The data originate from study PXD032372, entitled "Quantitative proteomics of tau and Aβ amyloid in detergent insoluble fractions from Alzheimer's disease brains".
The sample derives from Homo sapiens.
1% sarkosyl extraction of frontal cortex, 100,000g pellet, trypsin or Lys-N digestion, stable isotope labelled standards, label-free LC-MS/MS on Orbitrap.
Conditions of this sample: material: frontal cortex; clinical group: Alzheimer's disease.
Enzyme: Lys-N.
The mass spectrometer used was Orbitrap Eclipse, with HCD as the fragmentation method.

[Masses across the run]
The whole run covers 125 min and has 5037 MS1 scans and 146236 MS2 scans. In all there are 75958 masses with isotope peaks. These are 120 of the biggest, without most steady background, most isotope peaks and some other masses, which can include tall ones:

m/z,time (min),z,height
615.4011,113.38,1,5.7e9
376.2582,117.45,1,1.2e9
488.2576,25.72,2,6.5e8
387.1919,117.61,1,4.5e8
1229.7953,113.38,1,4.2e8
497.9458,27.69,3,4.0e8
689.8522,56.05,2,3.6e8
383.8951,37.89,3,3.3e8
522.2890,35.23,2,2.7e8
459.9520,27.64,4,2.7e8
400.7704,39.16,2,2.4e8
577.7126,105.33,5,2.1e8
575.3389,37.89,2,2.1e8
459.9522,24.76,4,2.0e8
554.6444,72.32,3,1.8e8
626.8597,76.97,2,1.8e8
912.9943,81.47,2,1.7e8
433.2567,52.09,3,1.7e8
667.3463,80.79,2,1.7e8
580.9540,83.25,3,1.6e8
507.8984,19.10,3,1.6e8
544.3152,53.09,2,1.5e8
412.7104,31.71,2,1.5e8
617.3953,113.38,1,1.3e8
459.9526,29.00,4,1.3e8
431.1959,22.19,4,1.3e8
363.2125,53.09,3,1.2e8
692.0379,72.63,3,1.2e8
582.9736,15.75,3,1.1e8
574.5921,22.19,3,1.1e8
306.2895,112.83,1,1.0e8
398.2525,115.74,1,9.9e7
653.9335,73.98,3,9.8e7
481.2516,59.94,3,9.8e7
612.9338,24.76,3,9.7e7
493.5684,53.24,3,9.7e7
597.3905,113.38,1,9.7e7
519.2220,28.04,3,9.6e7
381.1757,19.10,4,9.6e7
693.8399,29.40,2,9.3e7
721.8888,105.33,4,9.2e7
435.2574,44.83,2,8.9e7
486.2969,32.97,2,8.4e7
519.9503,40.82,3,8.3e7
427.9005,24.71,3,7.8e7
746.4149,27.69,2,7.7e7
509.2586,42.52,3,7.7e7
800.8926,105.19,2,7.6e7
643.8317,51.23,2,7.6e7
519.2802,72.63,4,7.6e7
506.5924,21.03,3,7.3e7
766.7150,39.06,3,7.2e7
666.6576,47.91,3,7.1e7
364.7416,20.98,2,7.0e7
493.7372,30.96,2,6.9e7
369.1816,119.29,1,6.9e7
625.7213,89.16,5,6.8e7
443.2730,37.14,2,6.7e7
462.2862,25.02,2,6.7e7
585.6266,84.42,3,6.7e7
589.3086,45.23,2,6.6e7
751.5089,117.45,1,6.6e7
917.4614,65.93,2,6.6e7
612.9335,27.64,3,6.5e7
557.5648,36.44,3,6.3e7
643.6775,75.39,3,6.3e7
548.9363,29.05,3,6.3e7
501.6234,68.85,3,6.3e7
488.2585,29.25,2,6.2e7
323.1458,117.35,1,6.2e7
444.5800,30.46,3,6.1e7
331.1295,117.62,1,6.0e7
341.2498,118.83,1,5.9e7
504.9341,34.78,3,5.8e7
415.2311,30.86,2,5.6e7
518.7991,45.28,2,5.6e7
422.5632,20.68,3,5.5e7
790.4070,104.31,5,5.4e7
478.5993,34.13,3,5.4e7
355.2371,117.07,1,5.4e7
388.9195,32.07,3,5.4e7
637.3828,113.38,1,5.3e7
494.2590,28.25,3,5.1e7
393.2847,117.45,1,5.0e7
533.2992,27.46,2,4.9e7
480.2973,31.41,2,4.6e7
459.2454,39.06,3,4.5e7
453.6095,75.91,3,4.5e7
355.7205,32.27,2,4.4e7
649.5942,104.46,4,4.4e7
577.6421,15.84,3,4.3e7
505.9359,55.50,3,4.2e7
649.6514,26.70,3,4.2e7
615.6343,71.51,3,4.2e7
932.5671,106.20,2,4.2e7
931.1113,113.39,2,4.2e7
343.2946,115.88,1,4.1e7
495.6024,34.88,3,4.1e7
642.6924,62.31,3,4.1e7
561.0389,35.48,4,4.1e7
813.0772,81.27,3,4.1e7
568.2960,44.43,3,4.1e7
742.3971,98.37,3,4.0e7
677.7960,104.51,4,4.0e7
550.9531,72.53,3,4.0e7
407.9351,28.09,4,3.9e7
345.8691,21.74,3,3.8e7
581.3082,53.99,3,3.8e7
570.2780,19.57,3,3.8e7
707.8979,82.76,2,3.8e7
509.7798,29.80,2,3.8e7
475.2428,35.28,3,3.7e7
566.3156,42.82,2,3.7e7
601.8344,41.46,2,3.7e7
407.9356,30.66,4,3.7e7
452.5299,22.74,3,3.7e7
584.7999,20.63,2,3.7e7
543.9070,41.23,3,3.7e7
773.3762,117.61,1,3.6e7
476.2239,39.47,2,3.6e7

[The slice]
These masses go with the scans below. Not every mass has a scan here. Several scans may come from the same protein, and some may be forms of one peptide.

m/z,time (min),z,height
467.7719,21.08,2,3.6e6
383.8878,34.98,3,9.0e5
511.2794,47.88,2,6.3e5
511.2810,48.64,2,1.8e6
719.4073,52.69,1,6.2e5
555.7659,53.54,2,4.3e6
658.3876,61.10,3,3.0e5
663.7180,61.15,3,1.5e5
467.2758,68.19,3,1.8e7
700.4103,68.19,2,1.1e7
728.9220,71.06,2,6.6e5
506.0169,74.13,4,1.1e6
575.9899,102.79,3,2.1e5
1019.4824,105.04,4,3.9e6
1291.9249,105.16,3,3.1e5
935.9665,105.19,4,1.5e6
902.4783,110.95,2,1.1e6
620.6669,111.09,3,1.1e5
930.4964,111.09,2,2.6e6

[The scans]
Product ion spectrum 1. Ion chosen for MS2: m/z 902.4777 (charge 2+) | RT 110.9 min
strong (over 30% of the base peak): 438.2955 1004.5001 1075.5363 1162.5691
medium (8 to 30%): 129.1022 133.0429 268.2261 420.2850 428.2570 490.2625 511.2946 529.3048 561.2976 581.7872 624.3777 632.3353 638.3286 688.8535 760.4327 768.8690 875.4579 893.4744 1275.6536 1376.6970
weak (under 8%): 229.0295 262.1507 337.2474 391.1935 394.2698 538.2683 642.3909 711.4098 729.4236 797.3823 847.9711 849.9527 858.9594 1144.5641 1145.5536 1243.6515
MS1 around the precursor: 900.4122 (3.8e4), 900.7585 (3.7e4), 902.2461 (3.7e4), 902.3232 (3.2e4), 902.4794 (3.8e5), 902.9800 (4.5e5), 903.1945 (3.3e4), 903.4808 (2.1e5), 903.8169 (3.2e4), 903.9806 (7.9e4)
Identified fragments:
y11 1162.5691
y10 1075.5363
y9 1004.5001
y12 1275.6536
y7 760.4327
y8 875.4579
C(cam) immonium 133.0429
y6 632.3353
b4-H2O 624.3777
b2 428.2570
y14^2 768.8690
y5 561.2976
b3 529.3048
y11^2 581.7872
y13^2 688.8535
b3-H2O 511.2946
y13 1376.6970
y12^2 638.3286
prec-H2O^2 893.4744
b1 268.2261
y4 490.2625
y3 391.1935
y2 262.1507
y11-H2O 1144.5641
b5-H2O 711.4098
b4 642.3909
b5 729.4236
y10^2 538.2683
b10 1243.6515
b14^2 849.9527
Match: (myr)-GC(cam)TLSAEDKAAVERS - very likely
Protein: Guanine nucleotide-binding protein G(i) subunit alpha-1 (GNAI1, P63096) (or a close relative)

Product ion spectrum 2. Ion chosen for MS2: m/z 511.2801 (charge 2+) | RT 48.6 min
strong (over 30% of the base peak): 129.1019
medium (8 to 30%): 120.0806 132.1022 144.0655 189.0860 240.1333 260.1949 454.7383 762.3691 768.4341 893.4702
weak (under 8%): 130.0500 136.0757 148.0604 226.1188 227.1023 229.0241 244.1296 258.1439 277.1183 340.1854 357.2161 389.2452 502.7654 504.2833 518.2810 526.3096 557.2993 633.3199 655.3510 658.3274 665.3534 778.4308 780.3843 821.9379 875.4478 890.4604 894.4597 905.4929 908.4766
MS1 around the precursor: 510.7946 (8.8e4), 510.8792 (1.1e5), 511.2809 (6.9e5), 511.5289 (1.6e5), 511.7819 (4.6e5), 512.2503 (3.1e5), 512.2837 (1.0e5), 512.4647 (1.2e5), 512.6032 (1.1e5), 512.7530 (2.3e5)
Identified fragments:
b6 762.3691
F immonium 120.0806
y7 893.4702
y2 260.1949
y1 132.1022
b5 633.3199
y3 389.2452
b2-NH3 227.1023
y5 665.3534
y6 778.4308
prec-NH3^2 502.7654
b2 244.1296
b7 890.4604
b2-H2O 226.1188
b4 504.2833
b3 357.2161
b3-NH3 340.1854
y4 518.2810
y7-H2O 875.4478
Match: KDIFEEKI - likely / KDLFEEKI - long shot
Protein: a variant or close relative of Guanine nucleotide-binding protein G(o) subunit alpha (GNAO1, P09471)

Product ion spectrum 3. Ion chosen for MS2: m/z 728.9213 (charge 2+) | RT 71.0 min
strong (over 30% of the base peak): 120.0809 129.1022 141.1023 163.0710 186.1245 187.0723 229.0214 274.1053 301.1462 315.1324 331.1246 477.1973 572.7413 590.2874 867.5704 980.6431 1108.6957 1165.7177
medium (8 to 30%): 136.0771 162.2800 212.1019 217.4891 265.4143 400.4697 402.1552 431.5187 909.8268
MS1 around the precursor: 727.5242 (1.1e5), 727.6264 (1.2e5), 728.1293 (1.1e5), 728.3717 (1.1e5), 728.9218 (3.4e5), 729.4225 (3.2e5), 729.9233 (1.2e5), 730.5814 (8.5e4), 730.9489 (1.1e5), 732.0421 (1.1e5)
Identified fragments:
y2 163.0710
b7 867.5704
b8 980.6431
b10 1108.6957
y3-H2O 274.1053
GE internal 187.0723
y6 477.1973
y4-H2O 331.1246
b2 301.1462
b1 186.1245
y7 590.2874
b11 1165.7177
y5-H2O 402.1552
Match: (cam)-KDVKLLLLGAGESG - toss-up / KD(cam)VKLLLLGAGESG - long shot / K(cam)DVKLLLLGAGESG - long shot / KDVK(cam)LLLLGAGESG - long shot
Protein: Guanine nucleotide-binding protein G(o) subunit alpha (GNAO1, P09471)

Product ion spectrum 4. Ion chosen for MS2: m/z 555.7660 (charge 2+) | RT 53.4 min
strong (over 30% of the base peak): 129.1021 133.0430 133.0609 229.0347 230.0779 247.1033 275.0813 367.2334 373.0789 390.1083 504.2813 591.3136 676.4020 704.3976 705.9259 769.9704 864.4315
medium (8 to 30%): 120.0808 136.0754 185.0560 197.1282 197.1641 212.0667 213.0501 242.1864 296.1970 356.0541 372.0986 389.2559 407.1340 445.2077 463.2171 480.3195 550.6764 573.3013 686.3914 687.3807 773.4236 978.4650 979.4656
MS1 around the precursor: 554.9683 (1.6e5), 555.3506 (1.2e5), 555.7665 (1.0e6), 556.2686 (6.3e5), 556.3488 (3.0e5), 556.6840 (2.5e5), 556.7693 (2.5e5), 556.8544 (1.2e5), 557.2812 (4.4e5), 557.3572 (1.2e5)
Identified fragments:
y1 133.0609
C(cam) immonium 133.0430
b6 704.3976
y3-NH3 390.1083
b5 591.3136
y2 247.1033
y2-NH3 230.0779
a6 676.4020
b4 504.2813
b7 864.4315
C(cam)N internal 275.0813
b6-H2O 686.3914
y3 407.1340
b5-H2O 573.3013
F immonium 120.0808
b8 978.4650
b3 389.2559
LFDS internal 463.2171
b2 242.1864
Match: KLFDSIC(cam)NN - near certain
Protein: a variant or close relative of Guanine nucleotide-binding protein G(o) subunit alpha (GNAO1, P09471)

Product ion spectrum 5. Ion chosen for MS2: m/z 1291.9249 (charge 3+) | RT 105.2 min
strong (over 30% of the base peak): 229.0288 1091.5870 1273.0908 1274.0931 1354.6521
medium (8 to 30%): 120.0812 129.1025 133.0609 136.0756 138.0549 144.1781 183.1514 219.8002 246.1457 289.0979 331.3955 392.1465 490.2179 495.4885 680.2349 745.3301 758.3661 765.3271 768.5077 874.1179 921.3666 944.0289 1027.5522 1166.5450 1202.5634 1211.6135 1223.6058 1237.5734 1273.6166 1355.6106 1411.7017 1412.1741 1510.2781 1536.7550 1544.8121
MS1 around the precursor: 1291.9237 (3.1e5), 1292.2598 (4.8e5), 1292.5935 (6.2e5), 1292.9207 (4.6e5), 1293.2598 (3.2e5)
Identified fragments:
b9 1091.5870
b24^2 1354.6521
b23^2 1273.0908
b2^2 129.1025
y1 133.0609
b22^2 1237.5734
b20^2 1166.5450
y6 765.3271
FED internal 392.1465
b7 768.5077
y2 246.1457
Y immonium 136.0756
F immonium 120.0812
y4 490.2179
Match: KKSPLTIC(cam)YPEYAGSNTYEEAAAYIQC(cam)QFEDLN - very likely
Protein: Guanine nucleotide-binding protein G(i) subunit alpha-1 (GNAI1, P63096)

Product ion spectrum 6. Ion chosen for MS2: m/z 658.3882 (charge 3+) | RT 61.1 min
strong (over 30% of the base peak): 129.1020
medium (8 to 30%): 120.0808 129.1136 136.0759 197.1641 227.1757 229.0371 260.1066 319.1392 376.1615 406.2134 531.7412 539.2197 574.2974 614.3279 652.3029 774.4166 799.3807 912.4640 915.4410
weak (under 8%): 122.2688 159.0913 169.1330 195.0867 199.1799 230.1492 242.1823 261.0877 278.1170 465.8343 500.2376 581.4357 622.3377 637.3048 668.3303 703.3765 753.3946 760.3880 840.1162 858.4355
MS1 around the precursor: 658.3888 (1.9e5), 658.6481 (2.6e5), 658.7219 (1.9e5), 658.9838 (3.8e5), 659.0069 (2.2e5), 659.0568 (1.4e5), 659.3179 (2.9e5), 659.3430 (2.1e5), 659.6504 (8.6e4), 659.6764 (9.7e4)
Identified fragments:
y2-H2O 260.1066
y3 406.2134
y2 278.1170
y2-NH3 261.0877
b3-H2O^2 169.1330
b5 581.4357
b2 242.1823
y15^2 753.3946
Match: KLLLLGAGESGKSTIVKQM - very likely
Protein: Guanine nucleotide-binding protein G(o) subunit alpha (GNAO1, P09471) (or a close relative)
Probable second peptide in the scan: KTKPSDEEM(ox)LFIYGHY, 3+, precursor 658.65. Ions: b2 230.1492, y2 319.1392, y3 376.1615, y4 539.2197, y5 652.3029, b8 915.4410

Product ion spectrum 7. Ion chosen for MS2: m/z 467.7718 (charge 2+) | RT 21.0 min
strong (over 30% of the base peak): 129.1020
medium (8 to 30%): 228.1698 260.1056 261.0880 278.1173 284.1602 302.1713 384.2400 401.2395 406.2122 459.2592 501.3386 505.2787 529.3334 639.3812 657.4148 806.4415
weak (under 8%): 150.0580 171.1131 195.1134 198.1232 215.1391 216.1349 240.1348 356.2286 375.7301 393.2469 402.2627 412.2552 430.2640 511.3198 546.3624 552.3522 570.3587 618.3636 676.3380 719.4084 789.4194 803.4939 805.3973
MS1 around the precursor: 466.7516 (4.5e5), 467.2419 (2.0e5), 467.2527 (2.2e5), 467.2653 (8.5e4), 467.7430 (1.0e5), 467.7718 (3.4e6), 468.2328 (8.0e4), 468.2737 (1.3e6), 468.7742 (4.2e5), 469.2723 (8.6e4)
Identified fragments:
y2-H2O 260.1056
y3 406.2122
STI-H2O internal 284.1602
b5 529.3334
y7 806.4415
y2-NH3 261.0880
y2 278.1173
STIV internal 401.2395
y4 505.2787
STI internal 302.1713
a5 501.3386
prec-NH3^2 459.2592
b7-H2O^2 384.2400
y1 150.0580
y6 719.4084
b2-H2O 198.1232
y7-NH3 789.4194
b5-H2O 511.3198
b4 430.2640
b2 216.1349
b4-H2O 412.2552
b7^2 393.2469
y5 618.3636
VKQ internal 356.2286
Match: KSTIVKQM - near certain
Protein: Guanine nucleotide-binding protein G(o) subunit alpha (GNAO1, P09471) (or a close relative)

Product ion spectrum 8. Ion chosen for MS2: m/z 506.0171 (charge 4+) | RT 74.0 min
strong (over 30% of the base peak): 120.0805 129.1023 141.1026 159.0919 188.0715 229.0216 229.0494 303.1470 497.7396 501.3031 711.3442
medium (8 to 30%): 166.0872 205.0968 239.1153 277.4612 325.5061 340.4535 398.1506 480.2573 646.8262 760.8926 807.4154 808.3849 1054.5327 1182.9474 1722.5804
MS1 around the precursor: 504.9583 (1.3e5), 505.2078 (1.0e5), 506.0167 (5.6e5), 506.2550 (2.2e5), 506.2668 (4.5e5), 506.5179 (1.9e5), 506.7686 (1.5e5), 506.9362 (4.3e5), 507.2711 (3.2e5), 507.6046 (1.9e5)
Identified fragments:
F immonium 120.0805
b5 501.3031
y2 303.1470
y11^2 711.3442
y8 1054.5327
y12^2 760.8926
y10^2 646.8262
y1 166.0872
Match: KTTGIVETHFTFKDLHF - very likely
Protein: Guanine nucleotide-binding protein G(i) subunit alpha-1 (GNAI1, P63096) (or a close relative)

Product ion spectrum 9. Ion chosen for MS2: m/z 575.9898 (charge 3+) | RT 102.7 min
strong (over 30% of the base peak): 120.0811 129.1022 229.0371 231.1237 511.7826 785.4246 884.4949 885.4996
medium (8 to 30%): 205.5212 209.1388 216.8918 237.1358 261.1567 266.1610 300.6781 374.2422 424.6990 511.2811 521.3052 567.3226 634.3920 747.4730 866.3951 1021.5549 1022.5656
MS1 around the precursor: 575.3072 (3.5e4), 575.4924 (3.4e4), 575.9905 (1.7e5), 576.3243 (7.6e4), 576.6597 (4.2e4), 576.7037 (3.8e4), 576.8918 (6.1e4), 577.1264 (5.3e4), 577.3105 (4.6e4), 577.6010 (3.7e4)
Identified fragments:
y1-H2O 129.1022
F immonium 120.0811
y4 521.3052
b7 866.3951
y2 261.1567
y6 747.4730
y5 634.3920
y3 374.2422
b7-H2O^2 424.6990
Match: KWFTDTSIILFLNK - very likely
Protein: a variant or close relative of Guanine nucleotide-binding protein G(o) subunit alpha (GNAO1, P09471)

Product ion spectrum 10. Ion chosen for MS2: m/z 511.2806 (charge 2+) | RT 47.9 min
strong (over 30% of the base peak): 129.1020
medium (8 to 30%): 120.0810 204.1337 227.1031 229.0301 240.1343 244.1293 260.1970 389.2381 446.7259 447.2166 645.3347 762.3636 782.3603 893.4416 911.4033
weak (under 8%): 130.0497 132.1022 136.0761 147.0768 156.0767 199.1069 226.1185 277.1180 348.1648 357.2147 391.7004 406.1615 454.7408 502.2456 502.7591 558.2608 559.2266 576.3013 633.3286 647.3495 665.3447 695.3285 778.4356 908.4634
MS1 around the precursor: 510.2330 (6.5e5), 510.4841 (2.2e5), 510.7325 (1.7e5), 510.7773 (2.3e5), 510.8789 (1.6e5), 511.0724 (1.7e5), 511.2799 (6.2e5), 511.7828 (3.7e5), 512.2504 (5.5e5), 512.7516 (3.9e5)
Identified fragments:
b6 762.3636
F immonium 120.0810
b2-NH3 227.1031
y2 260.1970
b2 244.1293
y3 389.2381
y5 665.3447
y6 778.4356
b2-H2O 226.1185
y5-H2O 647.3495
y1 132.1022
b3 357.2147
b5 633.3286
FEE internal 406.1615
prec-NH3^2 502.7591
Match: KDLFEEKI - toss-up / KDIFEEKI - toss-up
Protein: a variant or close relative of Guanine nucleotide-binding protein G(o) subunit alpha (GNAO1, P09471)

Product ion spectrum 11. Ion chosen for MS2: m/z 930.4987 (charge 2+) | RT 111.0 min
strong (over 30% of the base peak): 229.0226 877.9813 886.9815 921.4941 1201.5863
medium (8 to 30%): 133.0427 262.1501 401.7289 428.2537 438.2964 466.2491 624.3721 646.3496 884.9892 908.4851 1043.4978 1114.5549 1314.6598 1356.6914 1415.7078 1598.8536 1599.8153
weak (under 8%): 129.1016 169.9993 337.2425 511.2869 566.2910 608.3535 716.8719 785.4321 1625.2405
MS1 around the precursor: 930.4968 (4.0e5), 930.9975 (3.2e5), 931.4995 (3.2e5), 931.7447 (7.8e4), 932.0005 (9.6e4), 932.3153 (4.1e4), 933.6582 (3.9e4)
Identified fragments:
prec-H2O^2 921.4941
y11-NH3 1201.5863
b14^2 877.9813
y8^2 466.2491
y10-NH3 1114.5549
y2 262.1501
y7^2 401.7289
C(cam) immonium 133.0427
b13 1598.8536
b2 428.2537
b4-H2O 624.3721
y12-NH3 1314.6598
y13-NH3 1415.7078
y9-NH3 1043.4978
y6 646.3496
y13^2 716.8719
y7-NH3 785.4321
b3-H2O 511.2869
y10^2 566.2910
Match: (myr)-GC(cam)TLSAEERAALERS - very likely
Protein: Guanine nucleotide-binding protein G(o) subunit alpha (GNAO1, P09471)

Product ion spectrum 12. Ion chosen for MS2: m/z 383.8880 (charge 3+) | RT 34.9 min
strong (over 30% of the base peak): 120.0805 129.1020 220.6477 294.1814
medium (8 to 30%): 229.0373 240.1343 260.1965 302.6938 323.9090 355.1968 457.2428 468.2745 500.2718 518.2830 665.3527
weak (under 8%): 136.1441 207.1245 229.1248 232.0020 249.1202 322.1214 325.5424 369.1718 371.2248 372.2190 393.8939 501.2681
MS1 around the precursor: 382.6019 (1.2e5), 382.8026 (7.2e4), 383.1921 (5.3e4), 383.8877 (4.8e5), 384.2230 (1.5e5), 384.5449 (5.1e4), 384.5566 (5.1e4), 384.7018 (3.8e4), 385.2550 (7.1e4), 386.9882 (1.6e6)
Identified fragments:
b2^2 129.1020
F immonium 120.0805
y4-H2O 500.2718
y4 518.2830
y2 260.1965
y5 665.3527
b4-NH3 468.2745
b3-NH3 355.1968
b3 372.2190
b8-NH3^2 501.2681
y3-H2O 371.2248
Match: KKDLFEEKI - toss-up / KKDIFEEKI - toss-up
Protein: a variant or close relative of Guanine nucleotide-binding protein G(o) subunit alpha (GNAO1, P09471)

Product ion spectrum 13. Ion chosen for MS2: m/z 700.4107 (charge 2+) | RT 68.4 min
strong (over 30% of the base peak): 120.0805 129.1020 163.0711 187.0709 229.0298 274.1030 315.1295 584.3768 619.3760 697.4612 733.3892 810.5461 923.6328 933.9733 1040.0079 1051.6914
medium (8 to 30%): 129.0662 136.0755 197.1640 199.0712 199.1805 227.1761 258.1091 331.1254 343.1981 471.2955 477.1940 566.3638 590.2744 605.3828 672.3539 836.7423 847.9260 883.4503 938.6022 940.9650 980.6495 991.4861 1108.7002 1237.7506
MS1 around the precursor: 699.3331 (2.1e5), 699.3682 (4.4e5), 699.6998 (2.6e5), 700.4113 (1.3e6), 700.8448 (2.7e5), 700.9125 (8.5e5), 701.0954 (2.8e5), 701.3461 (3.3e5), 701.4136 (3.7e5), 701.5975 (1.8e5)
Identified fragments:
y2 163.0711
b8 923.6328
b7 810.5461
b6 697.4612
GE internal 187.0709
b10 1051.6914
b5 584.3768
b12^2 619.3760
y3-H2O 274.1030
GAGE internal 315.1295
b9 980.6495
b3 343.1981
y6 477.1940
b12 1237.7506
y7 590.2744
y4-H2O 331.1254
b11 1108.7002
b4 471.2955
AGE internal 258.1091
b5-H2O 566.3638
LL internal 227.1761
LL-CO internal 199.1805
GA internal 129.0662
Match: KDVKLLLLGAGESG - near certain
Protein: Guanine nucleotide-binding protein G(o) subunit alpha (GNAO1, P09471)

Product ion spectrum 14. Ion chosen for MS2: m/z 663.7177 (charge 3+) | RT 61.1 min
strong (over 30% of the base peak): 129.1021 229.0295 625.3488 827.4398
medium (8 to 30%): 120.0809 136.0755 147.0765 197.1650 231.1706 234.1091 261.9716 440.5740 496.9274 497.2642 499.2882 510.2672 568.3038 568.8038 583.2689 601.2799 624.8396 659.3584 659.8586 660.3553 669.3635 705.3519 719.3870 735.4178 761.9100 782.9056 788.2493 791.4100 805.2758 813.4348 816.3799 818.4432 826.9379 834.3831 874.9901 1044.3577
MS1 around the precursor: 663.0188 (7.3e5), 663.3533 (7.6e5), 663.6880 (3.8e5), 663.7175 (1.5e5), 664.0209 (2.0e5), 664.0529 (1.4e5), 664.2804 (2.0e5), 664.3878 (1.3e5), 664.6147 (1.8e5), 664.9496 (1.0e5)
Identified fragments:
y6 735.4178
Match: KLLLLGAGESGKSTIVKQM(ox) - toss-up
Protein: Guanine nucleotide-binding protein G(o) subunit alpha (GNAO1, P09471) (or a close relative), if the peptide is right

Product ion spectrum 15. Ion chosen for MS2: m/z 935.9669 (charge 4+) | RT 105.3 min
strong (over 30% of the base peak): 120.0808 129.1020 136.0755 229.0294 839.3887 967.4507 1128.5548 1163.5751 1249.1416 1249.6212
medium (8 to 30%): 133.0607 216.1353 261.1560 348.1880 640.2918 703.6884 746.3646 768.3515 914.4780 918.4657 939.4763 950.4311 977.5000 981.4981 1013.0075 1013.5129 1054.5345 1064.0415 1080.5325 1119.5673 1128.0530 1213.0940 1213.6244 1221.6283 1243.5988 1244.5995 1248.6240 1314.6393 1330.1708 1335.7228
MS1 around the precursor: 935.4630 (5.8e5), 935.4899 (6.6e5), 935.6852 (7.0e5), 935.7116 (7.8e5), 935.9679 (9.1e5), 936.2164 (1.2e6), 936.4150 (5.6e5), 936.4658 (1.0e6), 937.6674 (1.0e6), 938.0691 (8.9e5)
Identified fragments:
b2^2 129.1020
Y immonium 136.0755
b21^2 1163.5751
F immonium 120.0808
b20^2 isotope 1128.5548
y8 967.4507
y7 839.3887
b23^2 1248.6240
b18^2 isotope 1013.5129
y9 1080.5325
y8-NH3 950.4311
y3 348.1880
y11 1314.6393
y5 640.2918
b20^2 1128.0530
y10 isotope 1244.5995
b24^2 1330.1708
b17^2 939.4763
y10 1243.5988
y6 768.3515
b19-H2O^2 1054.5345
b22^2 1213.0940
b18^2 1013.0075
KS internal 216.1353
y1 133.0607
y2 261.1560
Match: KKSPLTIC(cam)FPEYTGPSAFTEAVAYIQAQYESKN as its M+2 isotope - very likely
Protein: a variant or close relative of Guanine nucleotide-binding protein G(o) subunit alpha (GNAO1, P09471)

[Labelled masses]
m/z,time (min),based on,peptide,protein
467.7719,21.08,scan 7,KSTIVKQM,GNAO1 (or a close relative)
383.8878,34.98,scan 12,KKDLFEEKI (I or L uncertain),a variant or close relative of GNAO1
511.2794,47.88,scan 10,KDLFEEKI (I or L uncertain),a variant or close relative of GNAO1
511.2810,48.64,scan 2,KDIFEEKI (I or L uncertain),a variant or close relative of GNAO1
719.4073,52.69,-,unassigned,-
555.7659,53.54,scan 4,KLFDSIC(cam)NN,a variant or close relative of GNAO1
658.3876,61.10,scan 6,KLLLLGAGESGKSTIVKQM,GNAO1 (or a close relative)
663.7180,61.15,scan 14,KLLLLGAGESGKSTIVKQM(ox) (uncertain),"GNAO1 (or a close relative), if the peptide is right"
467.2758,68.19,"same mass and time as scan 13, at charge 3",KDVKLLLLGAGESG,GNAO1
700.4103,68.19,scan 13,KDVKLLLLGAGESG,GNAO1
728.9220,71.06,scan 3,(cam)-KDVKLLLLGAGESG (site uncertain),GNAO1
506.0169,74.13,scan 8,KTTGIVETHFTFKDLHF,GNAI1 (or a close relative)
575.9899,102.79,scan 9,KWFTDTSIILFLNK,a variant or close relative of GNAO1
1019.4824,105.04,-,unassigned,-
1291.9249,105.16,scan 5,KKSPLTIC(cam)YPEYAGSNTYEEAAAYIQC(cam)QFEDLN,GNAI1
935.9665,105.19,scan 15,KKSPLTIC(cam)FPEYTGPSAFTEAVAYIQAQYESKN as its M+2 isotope,a variant or close relative of GNAO1
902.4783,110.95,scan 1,(myr)-GC(cam)TLSAEDKAAVERS,GNAI1 (or a close relative)
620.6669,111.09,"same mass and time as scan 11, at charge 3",(myr)-GC(cam)TLSAEERAALERS,GNAO1
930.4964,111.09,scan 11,(myr)-GC(cam)TLSAEERAALERS,GNAO1

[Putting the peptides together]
- Scans 1, 5 and 8: 3 peptides of Guanine nucleotide-binding protein G(i) subunit alpha-1 (GNAI1, P63096). These scans cover residues 2-16, 180-196 and 279-311 of its 354 residues. 2 of the peptides could also come from a close relative.
- Scans 2, 3, 4, 6, 7, 9, 10, 11, 12, 13 and 15: 10 peptides of Guanine nucleotide-binding protein G(o) subunit alpha (GNAO1, P09471) or of its close relatives. Scan 14 may belong here too.